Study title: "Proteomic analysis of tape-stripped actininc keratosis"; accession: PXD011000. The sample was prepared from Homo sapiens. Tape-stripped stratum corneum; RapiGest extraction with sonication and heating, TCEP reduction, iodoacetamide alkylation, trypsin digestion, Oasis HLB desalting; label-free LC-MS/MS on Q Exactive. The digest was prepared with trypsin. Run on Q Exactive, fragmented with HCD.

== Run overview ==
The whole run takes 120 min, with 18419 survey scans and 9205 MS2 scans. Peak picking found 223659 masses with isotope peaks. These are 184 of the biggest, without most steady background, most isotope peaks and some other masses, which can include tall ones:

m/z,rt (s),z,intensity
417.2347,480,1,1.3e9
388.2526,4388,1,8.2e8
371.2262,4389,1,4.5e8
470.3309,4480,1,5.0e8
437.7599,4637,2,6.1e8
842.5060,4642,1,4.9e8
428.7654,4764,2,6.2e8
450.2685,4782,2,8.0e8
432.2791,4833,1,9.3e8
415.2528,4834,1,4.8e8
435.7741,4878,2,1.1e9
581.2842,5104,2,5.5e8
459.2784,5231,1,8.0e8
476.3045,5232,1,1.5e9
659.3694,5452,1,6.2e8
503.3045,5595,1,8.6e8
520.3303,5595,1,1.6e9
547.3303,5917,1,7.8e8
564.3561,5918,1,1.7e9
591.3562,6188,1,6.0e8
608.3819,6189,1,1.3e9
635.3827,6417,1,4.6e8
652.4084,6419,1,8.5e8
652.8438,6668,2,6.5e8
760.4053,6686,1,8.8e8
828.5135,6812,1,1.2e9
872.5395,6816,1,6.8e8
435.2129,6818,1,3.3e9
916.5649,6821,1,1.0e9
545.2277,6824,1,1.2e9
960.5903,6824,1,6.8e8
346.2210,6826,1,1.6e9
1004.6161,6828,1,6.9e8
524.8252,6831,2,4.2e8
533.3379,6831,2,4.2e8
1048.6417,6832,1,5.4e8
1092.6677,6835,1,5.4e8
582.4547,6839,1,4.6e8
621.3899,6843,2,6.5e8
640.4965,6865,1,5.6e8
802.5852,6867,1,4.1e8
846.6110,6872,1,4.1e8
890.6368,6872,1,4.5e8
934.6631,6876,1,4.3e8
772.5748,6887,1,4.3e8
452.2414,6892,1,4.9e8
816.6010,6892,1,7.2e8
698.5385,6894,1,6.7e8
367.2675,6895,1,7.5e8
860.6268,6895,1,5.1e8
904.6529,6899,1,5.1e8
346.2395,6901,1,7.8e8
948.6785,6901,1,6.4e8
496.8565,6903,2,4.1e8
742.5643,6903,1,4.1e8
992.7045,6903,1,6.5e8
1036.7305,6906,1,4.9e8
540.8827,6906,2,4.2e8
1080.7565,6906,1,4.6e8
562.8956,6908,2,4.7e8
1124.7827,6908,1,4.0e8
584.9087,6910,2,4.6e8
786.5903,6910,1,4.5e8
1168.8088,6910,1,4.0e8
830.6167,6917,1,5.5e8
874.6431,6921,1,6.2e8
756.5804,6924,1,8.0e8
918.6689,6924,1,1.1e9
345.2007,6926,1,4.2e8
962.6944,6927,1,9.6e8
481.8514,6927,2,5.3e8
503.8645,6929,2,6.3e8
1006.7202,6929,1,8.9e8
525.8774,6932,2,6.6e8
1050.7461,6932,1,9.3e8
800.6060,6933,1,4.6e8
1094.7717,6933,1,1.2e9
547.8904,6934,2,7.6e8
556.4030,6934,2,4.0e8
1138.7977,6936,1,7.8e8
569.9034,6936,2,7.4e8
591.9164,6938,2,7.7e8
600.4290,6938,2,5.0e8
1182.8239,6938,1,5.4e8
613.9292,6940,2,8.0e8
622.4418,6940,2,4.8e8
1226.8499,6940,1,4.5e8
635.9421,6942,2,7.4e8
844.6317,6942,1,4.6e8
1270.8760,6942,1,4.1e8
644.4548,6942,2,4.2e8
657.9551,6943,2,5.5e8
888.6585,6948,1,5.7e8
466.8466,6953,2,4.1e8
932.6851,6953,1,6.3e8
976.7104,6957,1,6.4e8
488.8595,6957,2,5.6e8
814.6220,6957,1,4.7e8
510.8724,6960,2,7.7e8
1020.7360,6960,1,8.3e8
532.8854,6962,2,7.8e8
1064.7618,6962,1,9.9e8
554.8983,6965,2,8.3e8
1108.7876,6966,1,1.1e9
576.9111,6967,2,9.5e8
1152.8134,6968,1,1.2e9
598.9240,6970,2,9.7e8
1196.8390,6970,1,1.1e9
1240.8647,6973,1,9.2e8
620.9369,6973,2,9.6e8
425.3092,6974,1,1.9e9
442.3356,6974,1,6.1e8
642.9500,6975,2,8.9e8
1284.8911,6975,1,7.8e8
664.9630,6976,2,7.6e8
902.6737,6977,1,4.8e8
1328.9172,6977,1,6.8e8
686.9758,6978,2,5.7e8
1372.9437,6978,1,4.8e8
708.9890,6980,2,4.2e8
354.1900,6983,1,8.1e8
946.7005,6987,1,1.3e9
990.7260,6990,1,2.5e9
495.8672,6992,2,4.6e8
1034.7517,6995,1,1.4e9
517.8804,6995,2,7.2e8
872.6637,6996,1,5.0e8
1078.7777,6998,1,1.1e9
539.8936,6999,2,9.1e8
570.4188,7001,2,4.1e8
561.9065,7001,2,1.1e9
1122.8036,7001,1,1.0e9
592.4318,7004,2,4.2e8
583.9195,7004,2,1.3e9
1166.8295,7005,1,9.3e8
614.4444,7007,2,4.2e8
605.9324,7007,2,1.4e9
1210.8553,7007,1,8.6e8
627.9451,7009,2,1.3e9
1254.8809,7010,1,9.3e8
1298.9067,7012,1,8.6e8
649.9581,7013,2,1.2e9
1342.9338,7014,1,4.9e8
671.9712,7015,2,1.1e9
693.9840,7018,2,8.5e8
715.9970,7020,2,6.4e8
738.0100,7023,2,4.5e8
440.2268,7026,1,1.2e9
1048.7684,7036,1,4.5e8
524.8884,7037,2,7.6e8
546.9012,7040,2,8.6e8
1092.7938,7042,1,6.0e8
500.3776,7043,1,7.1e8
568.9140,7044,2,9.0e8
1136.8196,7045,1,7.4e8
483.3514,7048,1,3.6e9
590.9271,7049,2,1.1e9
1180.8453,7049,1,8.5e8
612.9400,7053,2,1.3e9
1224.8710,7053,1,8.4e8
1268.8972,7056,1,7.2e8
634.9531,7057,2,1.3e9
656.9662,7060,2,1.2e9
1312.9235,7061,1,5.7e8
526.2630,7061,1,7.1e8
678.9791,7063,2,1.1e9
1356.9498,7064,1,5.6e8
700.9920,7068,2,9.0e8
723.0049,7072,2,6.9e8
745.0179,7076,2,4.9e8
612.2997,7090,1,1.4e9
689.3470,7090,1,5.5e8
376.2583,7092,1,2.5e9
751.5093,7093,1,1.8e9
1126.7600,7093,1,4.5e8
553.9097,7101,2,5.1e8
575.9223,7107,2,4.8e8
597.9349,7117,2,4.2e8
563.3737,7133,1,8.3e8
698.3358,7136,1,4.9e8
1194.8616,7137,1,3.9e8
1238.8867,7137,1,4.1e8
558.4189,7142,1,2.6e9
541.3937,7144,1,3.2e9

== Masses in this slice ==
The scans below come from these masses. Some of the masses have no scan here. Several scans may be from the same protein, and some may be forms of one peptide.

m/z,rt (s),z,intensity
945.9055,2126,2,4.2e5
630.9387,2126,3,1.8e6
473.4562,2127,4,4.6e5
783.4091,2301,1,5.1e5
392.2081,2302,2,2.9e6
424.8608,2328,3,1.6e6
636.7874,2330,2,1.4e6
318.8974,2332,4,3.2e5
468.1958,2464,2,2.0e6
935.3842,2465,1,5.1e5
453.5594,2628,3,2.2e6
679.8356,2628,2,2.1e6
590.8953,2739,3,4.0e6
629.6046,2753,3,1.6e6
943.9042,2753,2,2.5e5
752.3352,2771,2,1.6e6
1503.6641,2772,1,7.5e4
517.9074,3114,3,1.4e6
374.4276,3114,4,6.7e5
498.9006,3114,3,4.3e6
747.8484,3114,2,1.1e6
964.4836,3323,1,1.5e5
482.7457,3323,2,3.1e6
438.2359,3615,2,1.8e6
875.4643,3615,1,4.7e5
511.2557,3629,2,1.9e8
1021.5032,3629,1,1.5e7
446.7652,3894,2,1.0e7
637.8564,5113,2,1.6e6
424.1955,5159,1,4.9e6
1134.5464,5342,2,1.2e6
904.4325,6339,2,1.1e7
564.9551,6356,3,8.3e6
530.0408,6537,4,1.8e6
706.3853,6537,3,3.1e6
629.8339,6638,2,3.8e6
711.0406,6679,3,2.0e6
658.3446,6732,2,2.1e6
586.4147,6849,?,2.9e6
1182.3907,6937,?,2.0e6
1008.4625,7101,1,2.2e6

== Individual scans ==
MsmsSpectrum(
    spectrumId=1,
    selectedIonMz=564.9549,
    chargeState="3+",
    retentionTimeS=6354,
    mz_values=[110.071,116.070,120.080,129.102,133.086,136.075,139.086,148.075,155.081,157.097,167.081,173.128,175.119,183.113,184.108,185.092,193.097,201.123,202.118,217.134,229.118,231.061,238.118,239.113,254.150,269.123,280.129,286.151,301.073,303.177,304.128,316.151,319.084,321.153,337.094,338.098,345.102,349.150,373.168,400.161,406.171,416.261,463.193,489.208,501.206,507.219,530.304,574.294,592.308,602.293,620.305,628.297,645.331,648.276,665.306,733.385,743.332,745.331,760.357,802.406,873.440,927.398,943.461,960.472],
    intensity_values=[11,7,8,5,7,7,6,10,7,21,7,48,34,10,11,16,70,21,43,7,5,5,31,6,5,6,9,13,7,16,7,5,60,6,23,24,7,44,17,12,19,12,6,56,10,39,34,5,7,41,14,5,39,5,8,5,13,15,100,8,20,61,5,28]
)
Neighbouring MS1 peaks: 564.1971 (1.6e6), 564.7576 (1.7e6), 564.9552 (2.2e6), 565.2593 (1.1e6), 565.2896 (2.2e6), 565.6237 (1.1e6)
Fragment matches:
- y1 +R, 175.119
- y2 +Q, 303.177
- y3 +L, 416.261
- y4 +N, 530.304
- y5 +D, 645.331
- y6 +D, 760.357
- y7 +I, 873.440
- y8 +S, 960.472
- b2 +(+57.02)-YQ, 349.150
- b3 +G, 406.171
- b4 +T, 507.219
- b5 +I, 620.305
- b6 +L, 733.385
- y2-NH3, 286.151
- y6-NH3, 743.332
- b4-H2O, 489.208
- b5-H2O, 602.293
- b7-H2O, 802.406
- a1, 193.097
- a2, 321.153
- a5, 592.308
- internal LS-CO, 173.128
- internal LS-H2O, 183.113
- internal LS, 201.123
- internal ID, 229.118
- internal DD, 231.061
- internal SID, 316.151
- internal DDN, 345.102
- imm. Y, 136.075
Shortlist:
  (+57.02)-YQGTILSIDDNLQR | 75%
From: Desmoglein-1 (DSG1, Q02413), if the peptide is right

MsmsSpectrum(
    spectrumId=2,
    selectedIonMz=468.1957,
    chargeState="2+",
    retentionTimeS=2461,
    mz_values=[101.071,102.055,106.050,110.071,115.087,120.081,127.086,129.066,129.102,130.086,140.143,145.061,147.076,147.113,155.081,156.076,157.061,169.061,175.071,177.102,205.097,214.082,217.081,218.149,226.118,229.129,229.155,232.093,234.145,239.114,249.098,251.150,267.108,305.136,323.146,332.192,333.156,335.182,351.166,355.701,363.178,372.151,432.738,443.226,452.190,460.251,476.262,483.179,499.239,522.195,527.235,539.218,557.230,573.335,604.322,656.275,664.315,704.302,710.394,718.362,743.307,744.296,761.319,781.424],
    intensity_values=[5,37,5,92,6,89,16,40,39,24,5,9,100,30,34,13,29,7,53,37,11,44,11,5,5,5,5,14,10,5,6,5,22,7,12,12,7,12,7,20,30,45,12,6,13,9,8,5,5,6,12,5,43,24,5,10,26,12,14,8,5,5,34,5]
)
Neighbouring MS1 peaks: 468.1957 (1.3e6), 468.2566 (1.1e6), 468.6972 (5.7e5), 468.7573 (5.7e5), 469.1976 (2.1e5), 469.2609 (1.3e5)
Fragment matches:
- y1 +S, 106.050
- y3 +HE, 372.151
- y5 +GQ, 557.230
- y6 +F, 704.302
- y7 +G, 761.319
- b2 +SS, 175.071
- b3 +G, 232.093
- y2-H2O, 217.081
- y4-NH3, 483.179
- y5-H2O, 539.218
- y7-H2O, 743.307
- y7-NH3, 744.296
- b2-H2O, 157.061
- b3-H2O, 214.082
- a2, 147.076
- internal SG, 145.061
- internal GF-CO, 177.102
- internal GF, 205.097
- internal HE-CO, 239.114
- internal HE-H2O, 249.098
- internal HE, 267.108
- internal GQH, 323.146
- internal FGQ, 333.156
- internal GQHE, 452.190
- imm. Q, 101.071
- imm. E, 102.055
- imm. H, 110.071
- imm. F, 120.081
Shortlist:
  SSGFGQHES | 99%
From: Filaggrin-2 (FLG2, Q5D862)

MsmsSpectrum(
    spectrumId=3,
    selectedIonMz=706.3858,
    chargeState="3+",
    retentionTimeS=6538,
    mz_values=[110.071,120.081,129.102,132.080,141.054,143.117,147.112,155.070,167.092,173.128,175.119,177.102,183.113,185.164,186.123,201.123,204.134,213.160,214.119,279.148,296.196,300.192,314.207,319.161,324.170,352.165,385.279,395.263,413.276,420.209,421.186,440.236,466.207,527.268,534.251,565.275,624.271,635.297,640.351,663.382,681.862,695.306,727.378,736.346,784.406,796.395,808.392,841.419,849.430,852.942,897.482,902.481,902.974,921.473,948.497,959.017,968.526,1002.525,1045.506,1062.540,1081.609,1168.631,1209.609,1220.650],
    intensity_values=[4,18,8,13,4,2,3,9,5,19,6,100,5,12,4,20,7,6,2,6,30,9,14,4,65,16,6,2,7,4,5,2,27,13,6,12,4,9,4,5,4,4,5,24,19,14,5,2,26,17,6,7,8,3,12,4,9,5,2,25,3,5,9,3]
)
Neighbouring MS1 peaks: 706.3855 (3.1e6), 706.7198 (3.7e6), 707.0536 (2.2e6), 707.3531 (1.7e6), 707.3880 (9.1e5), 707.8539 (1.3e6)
Fragment matches:
- y1 +R, 175.119
- y4 +GHA, 440.236
- y5 +S, 527.268
- y6 +I, 640.351
- y7 +S, 727.378
- y8 +G, 784.406
- y9 +I, 897.482
- y10 +A, 968.526
- y11 +L, 1081.609
- y12 +S, 1168.631
- y13++ +H(+57.02), 681.862
- y16++ +GGD, 796.395
- y17++ +L, 852.942
- y18++ +V, 902.481
- y19++ +L, 959.017
- y20++ +S, 1002.525
- b2 +IS, 201.123
- b3 +L, 314.207
- b4 +V, 413.276
- b2-H2O, 183.113
- b3-H2O, 296.196
- b4-H2O, 395.263
- a2, 173.128
- a4, 385.279
- internal SLV, 300.192
- imm. H, 110.071
Shortlist:
  ISLVLGGDH(+57.02)SLAIGSISGHAR | 90%
From: Arginase-1 (ARG1, P05089)

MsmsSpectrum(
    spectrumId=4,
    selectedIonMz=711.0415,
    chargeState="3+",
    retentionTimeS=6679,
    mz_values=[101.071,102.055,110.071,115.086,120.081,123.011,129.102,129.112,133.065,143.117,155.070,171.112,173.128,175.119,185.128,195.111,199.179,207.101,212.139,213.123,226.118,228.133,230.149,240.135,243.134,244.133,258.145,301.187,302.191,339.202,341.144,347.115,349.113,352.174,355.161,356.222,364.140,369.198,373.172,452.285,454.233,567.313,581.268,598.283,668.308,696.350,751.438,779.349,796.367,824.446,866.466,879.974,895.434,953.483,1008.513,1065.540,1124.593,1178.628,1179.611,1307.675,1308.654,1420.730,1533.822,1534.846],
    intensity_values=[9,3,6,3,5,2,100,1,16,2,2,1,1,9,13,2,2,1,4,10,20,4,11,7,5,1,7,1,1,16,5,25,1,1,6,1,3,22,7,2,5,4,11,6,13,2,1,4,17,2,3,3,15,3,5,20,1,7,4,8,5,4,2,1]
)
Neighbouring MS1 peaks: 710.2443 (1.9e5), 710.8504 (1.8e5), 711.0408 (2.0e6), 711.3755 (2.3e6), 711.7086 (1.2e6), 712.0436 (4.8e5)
Fragment matches:
- y1 +R, 175.119
- y3 +GH, 369.198
- y5 +PD, 581.268
- y6 +S, 668.308
- y7 +Q, 796.367
- y8 +V, 895.434
- y9 +L, 1008.513
- y10 +G, 1065.540
- y11 +L, 1178.628
- y12 +E, 1307.675
- y13 +L, 1420.730
- y14 +L, 1533.822
- y16++ +PQ, 879.974
- b2 +(+57.02)-VT, 258.145
- b3 +D, 373.172
- b5 +PQ, 598.283
- b7 +LL, 824.446
- b8 +E, 953.483
- y3-NH3, 352.174
- y7-NH3, 779.349
- b2-H2O, 240.135
- b3-H2O, 355.161
- a1, 129.102
- a2, 230.149
- internal LG-CO, 143.117
- internal LG, 171.112
- internal PQ, 226.118
- internal VQ, 228.133
- internal LE, 243.134
- internal PQL, 339.202
- internal DPQ, 341.144
- internal PQLL, 452.285
- imm. Q, 101.071
- imm. E, 102.055
- imm. H, 110.071
- imm. R, 129.112
Shortlist:
  (+57.02)-VTDPQLLELGLVQSPDGHR | 70%
From: BPI fold-containing family A member 1 (BPIFA1, Q9NP55), if the peptide is right

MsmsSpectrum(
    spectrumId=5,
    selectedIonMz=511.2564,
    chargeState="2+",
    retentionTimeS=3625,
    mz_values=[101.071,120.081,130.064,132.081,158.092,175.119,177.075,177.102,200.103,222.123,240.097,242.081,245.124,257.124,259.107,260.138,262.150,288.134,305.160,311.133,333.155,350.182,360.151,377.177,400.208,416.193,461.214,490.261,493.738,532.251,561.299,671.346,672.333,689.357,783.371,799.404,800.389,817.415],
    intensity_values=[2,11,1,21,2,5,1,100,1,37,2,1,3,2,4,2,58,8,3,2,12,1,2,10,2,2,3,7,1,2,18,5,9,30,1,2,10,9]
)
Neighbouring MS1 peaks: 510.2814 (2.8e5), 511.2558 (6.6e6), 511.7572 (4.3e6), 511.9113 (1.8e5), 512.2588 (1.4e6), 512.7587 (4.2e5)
Fragment matches:
- y1 +R, 175.119
- y2 +S, 262.150
- y3 +D, 377.177
- y4 +I, 490.261
- y5 +A, 561.299
- y6 +Q, 689.357
- y7 +Q, 817.415
- b2 +(+57.02)-FQ, 333.155
- b3 +Q, 461.214
- b4 +A, 532.251
- y1-NH3, 158.092
- y2-NH3, 245.124
- y3-NH3, 360.151
- y6-H2O, 671.346
- y6-NH3, 672.333
- y7-H2O, 799.404
- y7-NH3, 800.389
- y7-H2O++, 400.208
- a1, 177.102
- a2, 305.160
- internal QA, 200.103
- internal QQ, 257.124
- imm. Q, 101.071
- imm. F, 120.081
Shortlist:
  (+57.02)-FQQAIDSR | 85%
From: Caspase-14 (CASP14, P31944)

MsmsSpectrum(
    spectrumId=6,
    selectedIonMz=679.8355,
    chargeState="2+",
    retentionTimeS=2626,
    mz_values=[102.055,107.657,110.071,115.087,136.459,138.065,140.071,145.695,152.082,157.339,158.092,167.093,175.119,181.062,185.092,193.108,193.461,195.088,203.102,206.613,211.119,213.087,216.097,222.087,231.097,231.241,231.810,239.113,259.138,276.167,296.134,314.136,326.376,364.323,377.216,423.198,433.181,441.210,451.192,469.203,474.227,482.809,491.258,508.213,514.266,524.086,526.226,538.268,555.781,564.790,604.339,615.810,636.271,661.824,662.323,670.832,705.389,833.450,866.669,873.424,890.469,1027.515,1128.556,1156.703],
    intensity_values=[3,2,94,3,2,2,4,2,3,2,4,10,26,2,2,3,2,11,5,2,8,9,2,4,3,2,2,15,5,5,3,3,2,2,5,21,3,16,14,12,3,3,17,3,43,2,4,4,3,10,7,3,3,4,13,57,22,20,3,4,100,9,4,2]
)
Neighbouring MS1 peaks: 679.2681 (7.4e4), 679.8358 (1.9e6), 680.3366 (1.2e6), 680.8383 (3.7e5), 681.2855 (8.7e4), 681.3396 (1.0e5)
Fragment matches:
- y1 +R, 175.119
- y2 +T, 276.167
- y3 +T, 377.216
- y4 +N, 491.258
- y5 +I, 604.339
- y6 +T, 705.389
- y7 +Q, 833.450
- y8 +G, 890.469
- y9 +H, 1027.515
- y9++, 514.266
- y10++ +T, 564.790
- b2 +ET, 231.097
- b4 +TH, 469.203
- b5 +G, 526.226
- y1-NH3, 158.092
- y2-NH3, 259.138
- y4-NH3, 474.227
- y10-H2O++, 555.781
- b2-H2O, 213.087
- b3-H2O, 314.136
- b4-H2O, 451.192
- b5-H2O, 508.213
- b6-H2O, 636.271
- a1, 102.055
- a2, 203.102
- a4, 441.210
- prec-H2O++, 670.832
- internal HG-CO, 167.093
- internal HG, 195.088
- internal TH-CO, 211.119
- internal NT, 216.097
- internal TH, 239.113
- internal THG, 296.134
- imm. H, 110.071
Shortlist:
  ETTHGQTINTTR | 99%
From: Filaggrin-2 (FLG2, Q5D862)

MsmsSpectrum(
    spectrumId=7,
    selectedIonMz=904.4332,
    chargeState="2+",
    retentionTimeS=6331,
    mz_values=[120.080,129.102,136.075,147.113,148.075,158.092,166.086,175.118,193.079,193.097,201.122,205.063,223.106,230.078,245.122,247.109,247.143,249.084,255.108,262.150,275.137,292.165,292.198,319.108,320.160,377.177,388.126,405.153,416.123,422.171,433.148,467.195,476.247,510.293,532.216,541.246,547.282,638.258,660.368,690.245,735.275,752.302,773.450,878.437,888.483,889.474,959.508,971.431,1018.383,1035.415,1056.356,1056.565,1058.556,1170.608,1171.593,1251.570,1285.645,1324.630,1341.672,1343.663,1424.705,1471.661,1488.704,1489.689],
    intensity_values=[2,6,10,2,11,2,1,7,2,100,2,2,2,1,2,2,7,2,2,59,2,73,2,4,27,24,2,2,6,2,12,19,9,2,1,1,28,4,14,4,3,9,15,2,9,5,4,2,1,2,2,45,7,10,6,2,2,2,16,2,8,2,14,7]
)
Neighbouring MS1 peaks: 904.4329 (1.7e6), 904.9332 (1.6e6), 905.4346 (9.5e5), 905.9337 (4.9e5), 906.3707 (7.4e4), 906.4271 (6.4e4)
Fragment matches:
- y1 +R, 175.118
- y2 +S, 262.150
- y3 +D, 377.177
- y4 +V, 476.247
- y5 +A, 547.282
- y6 +L, 660.368
- y7 +L, 773.450
- y8 +D, 888.483
- y9 +A, 959.508
- y10 +P, 1056.565
- y11 +N, 1170.608
- y13 +GN, 1341.672
- y14 +M(+15.99), 1488.704
- b2 +(+57.02)-YV, 320.160
- b3 +M(+15.99), 467.195
- b5 +GN, 638.258
- b6 +N, 752.302
- b9 +PAD, 1035.415
- y1-NH3, 158.092
- y2-NH3, 245.122
- y14-CH4SO, 1424.705
- b6-NH3, 735.275
- b9-NH3, 1018.383
- a1, 193.097
- a2, 292.165
- internal M(+15.99)G, 205.063
- internal VM(+15.99), 247.109
- internal M(+15.99)GN, 319.108
- internal M(+15.99)GNN, 433.148
- internal PADLL, 510.293
- imm. Y, 136.075
Shortlist:
  (+57.02)-YVM(+15.99)GNNPADLLAVDSR | 70%
From: Desmoglein-1 (DSG1, Q02413), if the peptide is right

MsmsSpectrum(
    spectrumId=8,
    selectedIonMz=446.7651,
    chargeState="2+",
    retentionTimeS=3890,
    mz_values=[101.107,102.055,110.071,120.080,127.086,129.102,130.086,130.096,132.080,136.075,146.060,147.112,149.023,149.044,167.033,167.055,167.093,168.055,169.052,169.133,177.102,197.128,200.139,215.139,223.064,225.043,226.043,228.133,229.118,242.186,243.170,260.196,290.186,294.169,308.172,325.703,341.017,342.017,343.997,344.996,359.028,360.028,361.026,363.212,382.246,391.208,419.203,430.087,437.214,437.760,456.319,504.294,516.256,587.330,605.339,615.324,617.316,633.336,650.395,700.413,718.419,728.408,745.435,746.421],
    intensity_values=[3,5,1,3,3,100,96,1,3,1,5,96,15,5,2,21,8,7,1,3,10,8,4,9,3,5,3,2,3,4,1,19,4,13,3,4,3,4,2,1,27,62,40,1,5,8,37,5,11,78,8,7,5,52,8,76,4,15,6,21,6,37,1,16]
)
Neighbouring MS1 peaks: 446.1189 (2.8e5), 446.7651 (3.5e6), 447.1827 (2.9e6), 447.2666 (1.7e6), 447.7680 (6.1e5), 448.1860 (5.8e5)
Fragment matches:
- y1 +K, 147.112
- y2 +L, 260.196
- y4 +PV, 456.319
- y5 +H(+57.02), 650.395
- y5++, 325.703
- y6++ +L, 382.246
- b3 +ELH(+57.02), 437.214
- b5 +PV, 633.336
- b6 +L, 746.421
- y1-H2O, 129.102
- y1-NH3, 130.086
- y2-H2O, 242.186
- y2-NH3, 243.170
- b3-H2O, 419.203
- b4-H2O, 516.256
- b5-H2O, 615.324
- b6-H2O, 728.408
- a1, 102.055
- a2, 215.139
- a5, 605.339
- prec-H2O++, 437.760
- internal PV-CO, 169.133
- internal PV, 197.128
- internal LH(+57.02), 308.172
- internal H(+57.02)PV, 391.208
- internal LH(+57.02)PV, 504.294
- imm. K, 101.107
- imm. H, 110.071
Shortlist:
  ELH(+57.02)PVLK | 75%
From: Filaggrin-2 (FLG2, Q5D862), if the peptide is right

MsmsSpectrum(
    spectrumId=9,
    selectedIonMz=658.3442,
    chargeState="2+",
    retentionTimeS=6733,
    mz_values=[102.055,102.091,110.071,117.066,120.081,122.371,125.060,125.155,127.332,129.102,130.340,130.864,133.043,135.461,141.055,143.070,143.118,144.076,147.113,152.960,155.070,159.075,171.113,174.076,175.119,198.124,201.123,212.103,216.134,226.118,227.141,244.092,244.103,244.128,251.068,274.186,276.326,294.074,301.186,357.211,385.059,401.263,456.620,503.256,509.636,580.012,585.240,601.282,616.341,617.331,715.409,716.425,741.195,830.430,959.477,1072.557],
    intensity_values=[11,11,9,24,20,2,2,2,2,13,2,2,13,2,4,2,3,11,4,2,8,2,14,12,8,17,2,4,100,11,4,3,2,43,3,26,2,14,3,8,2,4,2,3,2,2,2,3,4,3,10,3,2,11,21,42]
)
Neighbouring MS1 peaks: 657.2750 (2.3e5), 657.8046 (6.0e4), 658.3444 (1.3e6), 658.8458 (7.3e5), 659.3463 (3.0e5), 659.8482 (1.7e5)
Fragment matches:
- y1 +R, 175.119
- y2 +V, 274.186
- y4 +ND, 503.256
- y5 +I, 616.341
- y6 +V, 715.409
- y7 +D, 830.430
- y8 +E, 959.477
- y9 +I, 1072.557
- b2 +(+57.02)-SV, 244.128
- b3 +I, 357.211
- b5 +ED, 601.282
- b2-H2O, 226.118
- a1, 117.066
- a2, 216.134
- imm. E, 102.055
Shortlist:
  (+57.02)-SVIEDVINDVR | 65%
From: Transcription initiation factor IIA subunit 1 (GTF2A1, P52655), if the peptide is right

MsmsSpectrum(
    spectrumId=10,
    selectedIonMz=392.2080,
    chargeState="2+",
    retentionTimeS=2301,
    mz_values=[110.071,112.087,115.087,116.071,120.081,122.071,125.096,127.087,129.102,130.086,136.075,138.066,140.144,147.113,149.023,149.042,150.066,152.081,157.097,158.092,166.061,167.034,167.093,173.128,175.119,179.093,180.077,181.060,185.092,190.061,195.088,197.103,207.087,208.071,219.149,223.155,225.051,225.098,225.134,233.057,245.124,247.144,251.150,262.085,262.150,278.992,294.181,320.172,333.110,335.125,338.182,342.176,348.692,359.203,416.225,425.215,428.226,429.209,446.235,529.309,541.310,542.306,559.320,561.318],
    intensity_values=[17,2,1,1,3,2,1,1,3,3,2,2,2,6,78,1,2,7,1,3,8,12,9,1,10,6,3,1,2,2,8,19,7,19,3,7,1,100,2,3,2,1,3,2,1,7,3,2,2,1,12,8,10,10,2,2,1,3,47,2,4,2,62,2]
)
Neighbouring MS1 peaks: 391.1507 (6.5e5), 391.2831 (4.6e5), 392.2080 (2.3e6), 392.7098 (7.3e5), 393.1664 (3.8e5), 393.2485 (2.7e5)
Fragment matches:
- y1 +R, 175.119
- y2 +S, 262.150
- y3 +P, 359.203
- y4 +S, 446.235
- y5 +I, 559.320
- y6++ +H, 348.692
- b2 +SH, 225.098
- b3 +I, 338.182
- b4 +S, 425.215
- y1-NH3, 158.092
- y2-NH3, 245.124
- y3-NH3, 342.176
- y4-H2O, 428.226
- y4-NH3, 429.209
- y5-H2O, 541.310
- b2-H2O, 207.087
- b3-H2O, 320.172
- a2, 197.103
- internal SP-CO, 157.097
- internal SP, 185.092
- internal HI-CO, 223.155
- internal HI, 251.150
- imm. H, 110.071
- imm. R-NH3, 112.087
Shortlist:
  SHISPSR | 99%
From: Filaggrin-2 (FLG2, Q5D862)

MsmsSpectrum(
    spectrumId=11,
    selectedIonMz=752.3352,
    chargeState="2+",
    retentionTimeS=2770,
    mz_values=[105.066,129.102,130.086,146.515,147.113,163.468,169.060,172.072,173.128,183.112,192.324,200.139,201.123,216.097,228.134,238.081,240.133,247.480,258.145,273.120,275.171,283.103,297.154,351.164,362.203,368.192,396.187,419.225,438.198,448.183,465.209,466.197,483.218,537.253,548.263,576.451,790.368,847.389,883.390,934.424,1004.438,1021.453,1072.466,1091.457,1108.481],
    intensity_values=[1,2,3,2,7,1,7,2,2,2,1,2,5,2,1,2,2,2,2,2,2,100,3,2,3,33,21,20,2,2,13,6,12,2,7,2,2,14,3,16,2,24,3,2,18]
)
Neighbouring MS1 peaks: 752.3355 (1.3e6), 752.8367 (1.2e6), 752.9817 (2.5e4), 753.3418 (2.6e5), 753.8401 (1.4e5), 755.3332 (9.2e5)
Fragment matches:
- y1 +K, 147.113
- y2 +Q, 275.171
- y3 +S, 362.203
- y4 +G, 419.225
- y5 +E, 548.263
- y7 +NQ, 790.368
- y8 +G, 847.389
- y9 +S, 934.424
- y10 +S, 1021.453
- y11 +S, 1108.481
- b2 +(-17.03)-QG, 169.060
- b3 +N, 283.103
- b4 +L, 396.187
- b5 +S, 483.218
- y1-H2O, 129.102
- y1-NH3, 130.086
- y2-NH3, 258.145
- y11-NH3, 1091.457
- b5-H2O, 465.209
- b5-NH3, 466.197
- a4, 368.192
- internal GN, 172.072
- internal LS-CO, 173.128
- internal LS-H2O, 183.112
- internal NL-CO, 200.139
- internal LS, 201.123
- internal SQ, 216.097
- internal NL, 228.134
- internal GSQ, 273.120
Shortlist:
  (-17.03)-QGNLSSSGNQEGSQK | 99%
From: Filaggrin-2 (FLG2, Q5D862)

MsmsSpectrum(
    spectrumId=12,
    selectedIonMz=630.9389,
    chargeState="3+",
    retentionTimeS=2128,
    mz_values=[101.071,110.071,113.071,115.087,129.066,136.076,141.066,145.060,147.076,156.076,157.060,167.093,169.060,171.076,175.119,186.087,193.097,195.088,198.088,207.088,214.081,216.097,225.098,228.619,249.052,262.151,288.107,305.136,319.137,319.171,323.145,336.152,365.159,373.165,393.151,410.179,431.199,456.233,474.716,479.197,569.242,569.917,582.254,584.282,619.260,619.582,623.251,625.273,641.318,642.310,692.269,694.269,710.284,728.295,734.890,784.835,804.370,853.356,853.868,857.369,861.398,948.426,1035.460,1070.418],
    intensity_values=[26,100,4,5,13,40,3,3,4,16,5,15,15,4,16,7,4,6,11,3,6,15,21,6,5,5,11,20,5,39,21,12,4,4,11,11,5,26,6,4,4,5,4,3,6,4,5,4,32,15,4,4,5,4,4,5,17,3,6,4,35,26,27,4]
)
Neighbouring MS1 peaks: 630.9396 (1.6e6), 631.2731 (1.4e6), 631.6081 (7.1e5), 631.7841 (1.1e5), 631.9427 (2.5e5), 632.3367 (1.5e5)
Fragment matches:
- y1 +R, 175.119
- y2 +S, 262.151
- y3 +G, 319.171
- y4 +H, 456.233
- y4++, 228.619
- y5 +Q, 584.282
- y6 +G, 641.318
- y7 +Y, 804.370
- y8 +G, 861.398
- y8++, 431.199
- y9 +S, 948.426
- y9++, 474.716
- y10 +S, 1035.460
- y11++ +Q, 582.254
- y16++, 784.835
- y17++ +H, 853.356
- y17+++, 569.242
- b2 +GQ, 186.087
- b3 +H, 323.145
- b4 +S, 410.179
- b8, 728.295
- b2-NH3, 169.060
- b3-H2O, 305.136
- b4-NH3, 393.151
- b5-H2O, 479.197
- b7-H2O, 623.251
- b8-H2O, 710.284
- b12-NH3, 1070.418
- prec-NH3+++, 625.273
- internal SG, 145.060
- internal HG-CO, 167.093
- internal HG, 195.088
- internal SQ-H2O, 198.088
- internal HS-H2O, 207.088
- internal SQ, 216.097
- internal HS, 225.098
- imm. Q, 101.071
- imm. H, 110.071
- imm. Y, 136.076
Shortlist:
  GQHSSGSSQSSGYGQHGSR | 99%
From: Filaggrin-2 (FLG2, Q5D862)

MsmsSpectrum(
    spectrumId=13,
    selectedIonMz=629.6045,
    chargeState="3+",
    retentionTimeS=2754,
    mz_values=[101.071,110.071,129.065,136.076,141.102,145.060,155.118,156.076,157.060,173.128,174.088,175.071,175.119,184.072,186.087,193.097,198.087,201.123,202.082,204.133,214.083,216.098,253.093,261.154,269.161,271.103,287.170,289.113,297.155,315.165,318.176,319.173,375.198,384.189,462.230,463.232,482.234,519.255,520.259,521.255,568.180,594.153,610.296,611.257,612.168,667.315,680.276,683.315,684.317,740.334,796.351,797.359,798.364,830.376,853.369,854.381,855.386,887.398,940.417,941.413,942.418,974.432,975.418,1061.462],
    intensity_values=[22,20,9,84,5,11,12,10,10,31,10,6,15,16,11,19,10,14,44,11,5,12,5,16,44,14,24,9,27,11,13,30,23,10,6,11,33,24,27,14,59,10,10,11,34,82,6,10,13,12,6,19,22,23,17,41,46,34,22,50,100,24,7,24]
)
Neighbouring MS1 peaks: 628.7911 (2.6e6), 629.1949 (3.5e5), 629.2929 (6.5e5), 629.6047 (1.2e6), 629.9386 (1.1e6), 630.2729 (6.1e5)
Fragment matches:
- y1 +R, 175.119
- y3 +GS, 319.173
- y4 +Y, 482.234
- y5 +Q, 610.296
- y6 +G, 667.315
- y7 +Y, 830.376
- y8 +G, 887.398
- y9 +S, 974.432
- y10 +S, 1061.462
- b2 +GQ, 186.087
- b7, 611.257
- b8-H2O, 680.276
- internal GSG-H2O, 184.072
- internal GSG, 202.082
- internal GSGS, 289.113
- imm. Q, 101.071
- imm. H, 110.071
- imm. Y, 136.076
Shortlist:
  GQHGSGSSQSSGYGQYGSR | 99%
From: Filaggrin-2 (FLG2, Q5D862)

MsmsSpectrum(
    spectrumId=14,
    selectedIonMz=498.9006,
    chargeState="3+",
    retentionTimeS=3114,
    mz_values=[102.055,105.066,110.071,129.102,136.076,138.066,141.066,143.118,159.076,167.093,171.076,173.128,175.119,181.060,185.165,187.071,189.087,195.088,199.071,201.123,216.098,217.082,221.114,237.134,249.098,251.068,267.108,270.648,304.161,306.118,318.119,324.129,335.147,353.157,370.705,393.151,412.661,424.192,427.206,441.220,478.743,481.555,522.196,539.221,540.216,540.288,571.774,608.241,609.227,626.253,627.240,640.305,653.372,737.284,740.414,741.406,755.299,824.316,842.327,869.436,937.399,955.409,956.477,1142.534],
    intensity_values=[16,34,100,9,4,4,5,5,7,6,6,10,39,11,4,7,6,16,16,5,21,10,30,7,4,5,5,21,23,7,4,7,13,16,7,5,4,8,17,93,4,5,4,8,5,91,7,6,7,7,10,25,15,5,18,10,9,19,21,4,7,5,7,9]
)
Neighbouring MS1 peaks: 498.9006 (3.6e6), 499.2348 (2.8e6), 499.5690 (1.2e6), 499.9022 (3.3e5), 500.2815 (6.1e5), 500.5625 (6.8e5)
Fragment matches:
- y1 +R, 175.119
- y2 +E, 304.161
- y3 +H, 441.220
- y3++, 221.114
- y4 +V, 540.288
- y4++, 270.648
- y5 +I, 653.372
- y6++ +S, 370.705
- y8 +SE, 956.477
- y8++, 478.743
- y10 +GE, 1142.534
- y10++, 571.774
- y11++ +H, 640.305
- y11+++, 427.206
- b2 +SQ, 216.098
- b3 +H, 353.157
- b5 +GE, 539.221
- b6 +S, 626.253
- b7 +E, 755.299
- b8 +S, 842.327
- b9 +I, 955.409
- y3-NH3, 424.192
- b2-NH3, 199.071
- b3-H2O, 335.147
- b4-NH3, 393.151
- b5-NH3, 522.196
- b6-H2O, 608.241
- b6-NH3, 609.227
- b7-H2O, 737.284
- b8-H2O, 824.316
- b8-H2O++, 412.661
- b9-H2O, 937.399
- internal GE-CO, 159.076
- internal HG-CO, 167.093
- internal SI-CO, 173.128
- internal GE, 187.071
- internal ES-CO, 189.087
- internal HG, 195.088
- internal SI, 201.123
- internal ES, 217.082
- internal VH, 237.134
- internal HE-H2O, 249.098
- internal HE, 267.108
- internal HGE-H2O, 306.118
- internal HGE, 324.129
- imm. E, 102.055
- imm. H, 110.071
Shortlist:
  SQHGESESIVHER | 98%
From: Filaggrin-2 (FLG2, Q5D862)

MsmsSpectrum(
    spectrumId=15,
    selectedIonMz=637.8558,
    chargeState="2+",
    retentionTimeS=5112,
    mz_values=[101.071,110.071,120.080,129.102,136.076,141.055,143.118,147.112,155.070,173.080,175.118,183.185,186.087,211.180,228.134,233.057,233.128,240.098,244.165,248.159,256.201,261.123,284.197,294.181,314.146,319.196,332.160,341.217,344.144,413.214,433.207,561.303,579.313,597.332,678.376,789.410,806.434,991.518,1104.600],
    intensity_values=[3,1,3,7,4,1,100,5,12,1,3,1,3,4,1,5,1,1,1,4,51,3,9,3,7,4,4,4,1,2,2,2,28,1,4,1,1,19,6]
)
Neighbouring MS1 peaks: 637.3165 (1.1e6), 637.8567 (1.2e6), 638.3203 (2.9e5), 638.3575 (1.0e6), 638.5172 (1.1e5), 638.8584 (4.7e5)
Fragment matches:
- y1 +K, 147.112
- y2 +T, 248.159
- y3 +A, 319.196
- y5 +PY, 579.313
- y6 +V, 678.376
- y7 +Q, 806.434
- y9 +GQ, 991.518
- y10 +L, 1104.600
- b2 +(+57.02)-IL, 284.197
- b3 +G, 341.217
- b5 +QQ, 597.332
- y1-H2O, 129.102
- y5-H2O, 561.303
- y7-NH3, 789.410
- a1, 143.118
- a2, 256.201
- internal GQ, 186.087
- internal QV, 228.134
- internal PY-CO, 233.128
- internal PY, 261.123
- internal GQQ, 314.146
- internal PYA, 332.160
- internal GQQV, 413.214
- internal PYAT, 433.207
- imm. Q, 101.071
- imm. Y, 136.076
Shortlist:
  (+57.02)-ILGQQVPYATK | 90%
From: Chitinase-3-like protein 1 (CHI3L1, P36222)

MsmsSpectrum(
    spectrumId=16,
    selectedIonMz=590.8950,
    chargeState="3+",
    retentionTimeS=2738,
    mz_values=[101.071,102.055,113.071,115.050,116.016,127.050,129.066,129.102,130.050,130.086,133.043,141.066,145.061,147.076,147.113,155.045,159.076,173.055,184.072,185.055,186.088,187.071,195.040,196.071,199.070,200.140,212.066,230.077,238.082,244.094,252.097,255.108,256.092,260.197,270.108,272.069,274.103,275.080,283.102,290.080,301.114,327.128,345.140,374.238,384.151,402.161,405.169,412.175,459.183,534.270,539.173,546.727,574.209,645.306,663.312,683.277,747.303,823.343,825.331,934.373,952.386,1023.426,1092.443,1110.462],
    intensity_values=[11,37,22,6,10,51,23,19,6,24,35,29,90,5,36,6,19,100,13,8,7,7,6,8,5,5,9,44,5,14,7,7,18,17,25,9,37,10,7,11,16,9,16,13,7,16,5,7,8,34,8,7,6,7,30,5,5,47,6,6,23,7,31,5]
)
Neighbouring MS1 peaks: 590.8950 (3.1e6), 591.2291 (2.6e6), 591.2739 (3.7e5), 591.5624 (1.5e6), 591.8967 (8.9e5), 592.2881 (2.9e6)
Fragment matches:
- y1 +K, 147.113
- y2 +I, 260.197
- y3 +N, 374.238
- y4 +C(+57.02), 534.270
- y5 +E, 663.312
- y6 +C(+57.02), 823.343
- y6++, 412.175
- y7 +E, 952.386
- y8 +A, 1023.426
- y9 +S, 1110.462
- b2 +DG, 173.055
- b3 +G, 230.077
- b4 +A, 301.114
- y1-H2O, 129.102
- y1-NH3, 130.086
- y5-H2O, 645.306
- y7-H2O, 934.373
- y9-H2O, 1092.443
- y9-H2O++, 546.727
- b2-H2O, 155.045
- b3-H2O, 212.066
- b4-H2O, 283.102
- a2, 145.061
- internal GA-CO, 101.071
- internal GG, 115.050
- internal GA, 129.066
- internal SA-H2O, 141.066
- internal SA, 159.076
- internal GGA, 186.088
- internal AD(+57.02), 244.094
- internal EC(+57.02)-H2O, 272.069
- internal C(+57.02)N, 275.080
- internal EC(+57.02), 290.080
- imm. E, 102.055
- imm. C(cam), 133.043
Shortlist:
  DGGAD(+57.02)GMSAEC(+57.02)EC(+57.02)NIK | 30%
  DGGADGM(+57.02)SAEC(+57.02)EC(+57.02)NIK | 20%
  (+57.02)-DGGADGMSAEC(+57.02)EC(+57.02)NIK | 5%
The fragments leave the site open.
From: Desmoglein-1 (DSG1, Q02413), if the peptide is right

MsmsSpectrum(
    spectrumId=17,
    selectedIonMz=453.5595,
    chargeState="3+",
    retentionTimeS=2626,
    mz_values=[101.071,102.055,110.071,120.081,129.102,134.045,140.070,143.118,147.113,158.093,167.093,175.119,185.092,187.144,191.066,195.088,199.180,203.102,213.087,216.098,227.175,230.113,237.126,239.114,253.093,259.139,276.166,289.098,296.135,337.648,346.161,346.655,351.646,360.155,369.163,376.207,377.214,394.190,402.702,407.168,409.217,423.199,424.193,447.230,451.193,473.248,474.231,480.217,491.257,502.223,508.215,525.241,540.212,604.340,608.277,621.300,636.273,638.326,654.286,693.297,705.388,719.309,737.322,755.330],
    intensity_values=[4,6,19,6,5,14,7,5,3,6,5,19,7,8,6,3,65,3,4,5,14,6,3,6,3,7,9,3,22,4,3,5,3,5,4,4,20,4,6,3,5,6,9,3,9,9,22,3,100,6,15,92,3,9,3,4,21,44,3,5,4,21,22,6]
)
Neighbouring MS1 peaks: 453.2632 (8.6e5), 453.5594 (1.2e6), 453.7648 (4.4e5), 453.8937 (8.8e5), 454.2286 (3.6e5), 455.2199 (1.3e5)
Same neutral mass as scan 6, at another charge and at about the same time. Recurring here: that scan's y1, y2, y3, y4, y5 and y6.
Fragment matches:
- y1 +R, 175.119
- y2 +T, 276.166
- y3 +T, 377.214
- y4 +N, 491.257
- y5 +I, 604.340
- y6 +T, 705.388
- b6, 654.286
- b7 +T, 755.330
- y1-NH3, 158.093
- y2-NH3, 259.139
- y4-H2O, 473.248
- y4-NH3, 474.231
- y4-H2O++, 237.126
- b2-H2O, 213.087
- b4-H2O, 451.193
- b5-H2O, 508.215
- b6-H2O, 636.273
- b7-H2O, 737.322
- b7-H2O++, 369.163
- a1, 102.055
- a2, 203.102
- internal HG-CO, 167.093
- internal HG, 195.088
- internal NT, 216.098
- internal QT, 230.113
- internal TH, 239.114
- internal THG, 296.135
- internal THGQ, 424.193
- imm. Q, 101.071
- imm. H, 110.071
Shortlist:
  ETTHGQTINTTR | 99%
From: Filaggrin-2 (FLG2, Q5D862)

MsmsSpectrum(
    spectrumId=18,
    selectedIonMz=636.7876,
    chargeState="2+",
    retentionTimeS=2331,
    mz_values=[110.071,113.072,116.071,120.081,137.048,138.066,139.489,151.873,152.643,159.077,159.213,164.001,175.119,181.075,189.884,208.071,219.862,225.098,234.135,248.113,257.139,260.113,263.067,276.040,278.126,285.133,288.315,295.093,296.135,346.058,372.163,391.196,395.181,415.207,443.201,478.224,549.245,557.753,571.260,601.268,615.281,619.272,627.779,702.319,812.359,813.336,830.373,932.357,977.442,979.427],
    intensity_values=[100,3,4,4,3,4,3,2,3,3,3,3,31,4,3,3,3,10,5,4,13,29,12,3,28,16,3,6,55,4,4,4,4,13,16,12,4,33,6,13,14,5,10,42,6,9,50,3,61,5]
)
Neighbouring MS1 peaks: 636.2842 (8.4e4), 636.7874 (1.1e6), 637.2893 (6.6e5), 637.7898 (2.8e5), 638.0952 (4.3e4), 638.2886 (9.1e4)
Fragment matches:
- y1 +R, 175.119
- y3 +SE, 391.196
- y4 +S, 478.224
- y5 +H, 615.281
- y6 +S, 702.319
- y7 +Q, 830.373
- y8 +F, 977.442
- y9++ +H, 557.753
- y10++ +S, 601.268
- b2 +AS, 159.077
- b3 +H, 296.135
- b4 +F, 443.201
- b5 +Q, 571.260
- y7-H2O, 812.359
- y9-NH3++, 549.245
- b3-H2O, 278.126
- a4, 415.207
- prec-H2O++, 627.779
- internal SH, 225.098
- internal HF-CO, 257.139
- internal HF, 285.133
- internal SHF, 372.163
- imm. H, 110.071
- imm. F, 120.081
Shortlist:
  ASHFQSHSSER | 99%
From: Filaggrin-2 (FLG2, Q5D862)

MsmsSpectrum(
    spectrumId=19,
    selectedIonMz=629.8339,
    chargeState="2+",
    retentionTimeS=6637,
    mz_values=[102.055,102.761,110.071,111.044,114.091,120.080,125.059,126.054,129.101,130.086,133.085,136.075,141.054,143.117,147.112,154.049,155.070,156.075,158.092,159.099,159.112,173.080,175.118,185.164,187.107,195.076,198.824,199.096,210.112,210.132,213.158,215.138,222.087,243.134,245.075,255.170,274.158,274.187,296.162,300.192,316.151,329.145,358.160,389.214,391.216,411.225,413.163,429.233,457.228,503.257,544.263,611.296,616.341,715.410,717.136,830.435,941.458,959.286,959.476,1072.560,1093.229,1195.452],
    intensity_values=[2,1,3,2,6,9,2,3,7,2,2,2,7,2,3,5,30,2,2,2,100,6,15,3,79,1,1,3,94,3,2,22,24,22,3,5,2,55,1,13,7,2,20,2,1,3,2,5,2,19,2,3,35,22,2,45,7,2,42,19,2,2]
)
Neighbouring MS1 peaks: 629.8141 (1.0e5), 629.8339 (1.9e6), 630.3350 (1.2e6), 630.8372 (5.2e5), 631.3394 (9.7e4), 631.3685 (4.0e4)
Fragment matches:
- y1 +R, 175.118
- y2 +V, 274.187
- y3 +D, 389.214
- y4 +N, 503.257
- y5 +I, 616.341
- y6 +V, 715.410
- y7 +D, 830.435
- y8 +E, 959.476
- y9 +I, 1072.560
- b2 +SV, 187.107
- b3 +I, 300.192
- b4 +E, 429.233
- b5 +D, 544.263
- y1-NH3, 158.092
- y8-H2O, 941.458
- b4-H2O, 411.225
- a2, 159.112
- internal VI-CO, 185.164
- internal VI, 213.158
- internal IE-CO, 215.138
- internal IE, 243.134
- internal ED, 245.075
- internal NDV, 329.145
- internal IED, 358.160
- internal VIED, 457.228
- imm. E, 102.055
Shortlist:
  SVIEDVINDVR | 99%
From: Transcription initiation factor IIA subunit 1 (GTF2A1, P52655)

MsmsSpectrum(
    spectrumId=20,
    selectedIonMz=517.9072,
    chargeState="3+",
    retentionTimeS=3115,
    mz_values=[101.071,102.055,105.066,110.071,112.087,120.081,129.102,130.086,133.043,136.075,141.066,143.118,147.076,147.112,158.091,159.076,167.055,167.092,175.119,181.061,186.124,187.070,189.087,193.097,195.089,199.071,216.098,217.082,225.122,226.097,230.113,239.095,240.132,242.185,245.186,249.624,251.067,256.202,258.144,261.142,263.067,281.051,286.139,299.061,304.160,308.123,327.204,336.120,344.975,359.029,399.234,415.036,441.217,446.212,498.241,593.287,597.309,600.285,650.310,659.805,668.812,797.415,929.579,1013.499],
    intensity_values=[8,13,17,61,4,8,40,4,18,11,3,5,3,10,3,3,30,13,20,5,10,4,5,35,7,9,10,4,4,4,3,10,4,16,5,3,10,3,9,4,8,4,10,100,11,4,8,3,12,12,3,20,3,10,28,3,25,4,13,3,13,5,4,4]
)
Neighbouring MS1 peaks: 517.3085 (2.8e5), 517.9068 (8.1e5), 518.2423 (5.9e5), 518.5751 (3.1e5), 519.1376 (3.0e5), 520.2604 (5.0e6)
Compared with scan 14, the neutral mass is about 57.02 Da heavier. Shared peaks include that scan's b2, y1 and y2. Moved by the same mass, divided by the ion's charge: that scan's y3 to 498.241, y3++ to 249.624, y4 to 597.309, y8 to 1013.499, y10++ to 600.285.
Fragment matches:
- y1 +R, 175.119
- y2 +E, 304.160
- y3 +H(+57.02), 498.241
- y3++, 249.624
- y4 +V, 597.309
- y8, 1013.499
- y10++ +GE, 600.285
- y11++ +H, 668.812
- y11+++, 446.212
- b2 +SQ, 216.098
- y1-NH3, 158.091
- y11-H2O++, 659.805
- b2-NH3, 199.071
- imm. Q, 101.071
- imm. E, 102.055
- imm. H, 110.071
- imm. R-NH3, 112.087
Shortlist:
  SQHGESESIVH(+57.02)ER | 75%
From: Filaggrin-2 (FLG2, Q5D862), if the peptide is right

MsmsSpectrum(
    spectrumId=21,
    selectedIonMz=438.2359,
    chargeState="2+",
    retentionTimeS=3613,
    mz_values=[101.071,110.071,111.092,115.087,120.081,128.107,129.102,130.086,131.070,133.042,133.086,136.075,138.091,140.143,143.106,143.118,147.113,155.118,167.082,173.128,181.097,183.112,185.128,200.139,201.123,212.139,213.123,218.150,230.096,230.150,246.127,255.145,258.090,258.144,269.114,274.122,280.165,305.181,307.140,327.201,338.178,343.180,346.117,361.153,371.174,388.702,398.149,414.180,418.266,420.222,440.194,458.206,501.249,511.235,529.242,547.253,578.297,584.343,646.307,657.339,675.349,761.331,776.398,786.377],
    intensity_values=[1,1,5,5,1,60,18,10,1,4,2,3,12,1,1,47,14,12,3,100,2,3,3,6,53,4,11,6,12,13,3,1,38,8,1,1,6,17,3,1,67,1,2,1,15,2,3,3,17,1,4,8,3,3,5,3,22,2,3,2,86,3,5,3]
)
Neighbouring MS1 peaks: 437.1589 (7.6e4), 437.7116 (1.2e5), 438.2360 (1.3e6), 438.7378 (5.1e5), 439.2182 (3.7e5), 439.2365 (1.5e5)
Fragment matches:
- y1 +K, 147.113
- y2 +A, 218.150
- y3 +S, 305.181
- y4 +I, 418.266
- y5 +C(+57.02), 578.297
- y6 +P, 675.349
- y6++, 338.178
- y7 +T, 776.398
- y7++, 388.702
- b2 +VT, 201.123
- b4 +PC(+57.02), 458.206
- y1-H2O, 129.102
- y1-NH3, 130.086
- y2-H2O, 200.139
- y6-H2O, 657.339
- b2-H2O, 183.112
- b3-H2O, 280.165
- b4-H2O, 440.194
- a2, 173.128
- internal PC(+57.02)-CO, 230.096
- internal C(+57.02)I-CO, 246.127
- internal PC(+57.02), 258.090
- internal C(+57.02)I, 274.122
- internal C(+57.02)IS, 361.153
- internal PC(+57.02)I, 371.174
- internal PC(+57.02)ISA, 529.242
- imm. C(cam), 133.042
Shortlist:
  VTPC(+57.02)ISAK | 99%
From: Arginase-1 (ARG1, P05089)

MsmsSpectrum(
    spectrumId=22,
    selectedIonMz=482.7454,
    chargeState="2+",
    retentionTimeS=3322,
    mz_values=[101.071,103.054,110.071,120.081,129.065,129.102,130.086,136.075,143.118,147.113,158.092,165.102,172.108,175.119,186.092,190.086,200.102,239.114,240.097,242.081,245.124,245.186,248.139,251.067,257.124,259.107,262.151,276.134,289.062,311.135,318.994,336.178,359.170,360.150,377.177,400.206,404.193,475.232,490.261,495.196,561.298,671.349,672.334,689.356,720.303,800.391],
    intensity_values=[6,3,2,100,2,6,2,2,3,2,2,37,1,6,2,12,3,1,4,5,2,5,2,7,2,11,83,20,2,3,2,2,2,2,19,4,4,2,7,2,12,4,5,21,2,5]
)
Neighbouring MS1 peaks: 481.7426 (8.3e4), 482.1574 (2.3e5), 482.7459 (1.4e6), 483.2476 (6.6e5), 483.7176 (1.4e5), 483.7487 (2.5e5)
Compared with scan 5, the neutral mass is about 57.02 Da lighter. The peaks in common include scan 5's y1, y2, y3, y4, y5 and y6. Shifted by that mass: that scan's b2 to 276.134, b3 to 404.193, b4 to 475.232.
Fragment matches:
- y1 +R, 175.119
- y2 +S, 262.151
- y3 +D, 377.177
- y4 +I, 490.261
- y5 +A, 561.298
- y6 +Q, 689.356
- b2 +FQ, 276.134
- b3 +Q, 404.193
- b4 +A, 475.232
- y1-NH3, 158.092
- y2-NH3, 245.124
- y3-H2O, 359.170
- y3-NH3, 360.150
- y6-H2O, 671.349
- y6-NH3, 672.334
- y6-H2O++, 336.178
- y7-NH3, 800.391
- y7-H2O++, 400.206
- b2-NH3, 259.107
- a2, 248.139
- internal QA-CO, 172.108
- internal QA, 200.102
- internal QQ, 257.124
- imm. Q, 101.071
- imm. F, 120.081
Shortlist:
  FQQAIDSR | 99%
From: Caspase-14 (CASP14, P31944)

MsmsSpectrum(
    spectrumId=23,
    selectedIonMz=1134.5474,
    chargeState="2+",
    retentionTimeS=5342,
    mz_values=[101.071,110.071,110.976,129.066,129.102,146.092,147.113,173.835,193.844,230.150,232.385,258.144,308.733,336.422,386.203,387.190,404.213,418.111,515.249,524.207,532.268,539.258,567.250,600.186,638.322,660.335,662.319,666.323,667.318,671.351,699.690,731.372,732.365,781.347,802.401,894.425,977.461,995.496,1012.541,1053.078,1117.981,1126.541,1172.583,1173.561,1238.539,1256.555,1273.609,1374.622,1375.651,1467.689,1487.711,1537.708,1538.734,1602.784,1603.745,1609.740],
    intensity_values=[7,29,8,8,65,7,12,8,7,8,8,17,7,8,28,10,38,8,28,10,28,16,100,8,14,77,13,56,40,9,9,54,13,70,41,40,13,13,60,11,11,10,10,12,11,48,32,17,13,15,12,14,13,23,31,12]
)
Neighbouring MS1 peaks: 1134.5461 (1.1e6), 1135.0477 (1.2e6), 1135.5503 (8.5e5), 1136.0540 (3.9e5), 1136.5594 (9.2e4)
Fragment matches:
- y1 +K, 147.113
- y3 +QE, 404.213
- y4 +Q, 532.268
- y6 +GA, 660.335
- y7 +A, 731.372
- y8 +A, 802.401
- y10 +PL, 1012.541
- y11 +C(+57.02), 1172.583
- y12 +T, 1273.609
- y15 +DLT, 1602.784
- y18++ +DHV, 977.461
- b2 +(+57.02)-VT, 258.144
- b5 +GDH, 567.250
- b6 +V, 666.323
- b7 +D, 781.347
- b8 +L, 894.425
- b9 +T, 995.496
- b11 +TC(+57.02), 1256.555
- b14 +PLA, 1537.708
- y3-H2O, 386.203
- y3-NH3, 387.190
- y4-NH3, 515.249
- b11-H2O, 1238.539
- a1, 129.102
- a2, 230.150
- a5, 539.258
- a6, 638.322
- internal AG, 129.066
- imm. Q, 101.071
- imm. H, 110.071
Shortlist:
  (+57.02)-VTGDHVDLTTC(+57.02)PLAAGAQQEK | 55%
  VTGDH(+57.02)VDLTTC(+57.02)PLAAGAQQEK | 10%
The fragments leave the site open.
From: Cystatin-M (CST6, Q15828), if the peptide is right

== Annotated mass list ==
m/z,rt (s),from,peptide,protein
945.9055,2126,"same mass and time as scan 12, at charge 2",GQHSSGSSQSSGYGQHGSR,FLG2
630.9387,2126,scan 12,GQHSSGSSQSSGYGQHGSR,FLG2
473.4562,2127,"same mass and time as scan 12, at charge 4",GQHSSGSSQSSGYGQHGSR,FLG2
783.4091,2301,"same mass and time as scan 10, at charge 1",SHISPSR,FLG2
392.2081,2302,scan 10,SHISPSR,FLG2
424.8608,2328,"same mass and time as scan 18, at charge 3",ASHFQSHSSER,FLG2
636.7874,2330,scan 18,ASHFQSHSSER,FLG2
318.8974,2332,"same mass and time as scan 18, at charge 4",ASHFQSHSSER,FLG2
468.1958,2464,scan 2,SSGFGQHES,FLG2
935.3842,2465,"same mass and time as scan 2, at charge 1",SSGFGQHES,FLG2
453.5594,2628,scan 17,ETTHGQTINTTR,FLG2
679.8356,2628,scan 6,ETTHGQTINTTR,FLG2
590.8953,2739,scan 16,DGGAD(+57.02)GMSAEC(+57.02)EC(+57.02)NIK (only a guess),"DSG1, if the peptide is right"
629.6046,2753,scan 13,GQHGSGSSQSSGYGQYGSR,FLG2
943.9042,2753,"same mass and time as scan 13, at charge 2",GQHGSGSSQSSGYGQYGSR,FLG2
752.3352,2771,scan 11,(-17.03)-QGNLSSSGNQEGSQK,FLG2
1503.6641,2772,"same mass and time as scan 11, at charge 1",(-17.03)-QGNLSSSGNQEGSQK,FLG2
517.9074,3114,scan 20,SQHGESESIVH(+57.02)ER (uncertain),"FLG2, if the peptide is right"
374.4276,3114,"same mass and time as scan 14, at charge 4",SQHGESESIVHER,FLG2
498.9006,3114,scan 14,SQHGESESIVHER,FLG2
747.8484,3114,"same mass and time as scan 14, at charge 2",SQHGESESIVHER,FLG2
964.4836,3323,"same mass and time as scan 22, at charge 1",FQQAIDSR,CASP14
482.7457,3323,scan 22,FQQAIDSR,CASP14
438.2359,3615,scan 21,VTPC(+57.02)ISAK,ARG1
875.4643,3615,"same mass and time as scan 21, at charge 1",VTPC(+57.02)ISAK,ARG1
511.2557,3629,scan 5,(+57.02)-FQQAIDSR,CASP14
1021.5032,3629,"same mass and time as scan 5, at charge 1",(+57.02)-FQQAIDSR,CASP14
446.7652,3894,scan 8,ELH(+57.02)PVLK (uncertain),"FLG2, if the peptide is right"
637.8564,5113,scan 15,(+57.02)-ILGQQVPYATK,CHI3L1
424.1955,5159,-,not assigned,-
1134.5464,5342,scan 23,(+57.02)-VTGDHVDLTTC(+57.02)PLAAGAQQEK (uncertain),"CST6, if the peptide is right"
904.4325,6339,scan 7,(+57.02)-YVM(+15.99)GNNPADLLAVDSR (uncertain),"DSG1, if the peptide is right"
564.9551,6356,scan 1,(+57.02)-YQGTILSIDDNLQR (uncertain),"DSG1, if the peptide is right"
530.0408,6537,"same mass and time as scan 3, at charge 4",ISLVLGGDH(+57.02)SLAIGSISGHAR,ARG1
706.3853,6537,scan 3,ISLVLGGDH(+57.02)SLAIGSISGHAR,ARG1
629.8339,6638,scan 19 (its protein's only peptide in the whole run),SVIEDVINDVR,GTF2A1 (rests on one peptide)
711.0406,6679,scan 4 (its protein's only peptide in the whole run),(+57.02)-VTDPQLLELGLVQSPDGHR (uncertain),"BPIFA1, if the peptide is right (rests on one peptide)"
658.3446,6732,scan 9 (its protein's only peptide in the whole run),(+57.02)-SVIEDVINDVR (uncertain),"GTF2A1, if the peptide is right (rests on one peptide)"
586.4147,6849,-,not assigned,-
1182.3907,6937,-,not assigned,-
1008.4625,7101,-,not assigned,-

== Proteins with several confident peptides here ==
- Scans 2, 6, 10, 11, 12, 13, 14, 17 and 18: 8 peptides of Filaggrin-2 (FLG2, Q5D862). These scans cover residues 165-179, 211-217, 528-536, 544-562, 619-637, 1237-1248, 1754-1766 and 2325-2335 of its 2391 residues. Scans 8 and 20 may belong here too.
- Scans 3 and 21: 2 peptides of Arginase-1 (ARG1, P05089). These scans cover residues 93-113 and 165-172 of its 322 residues.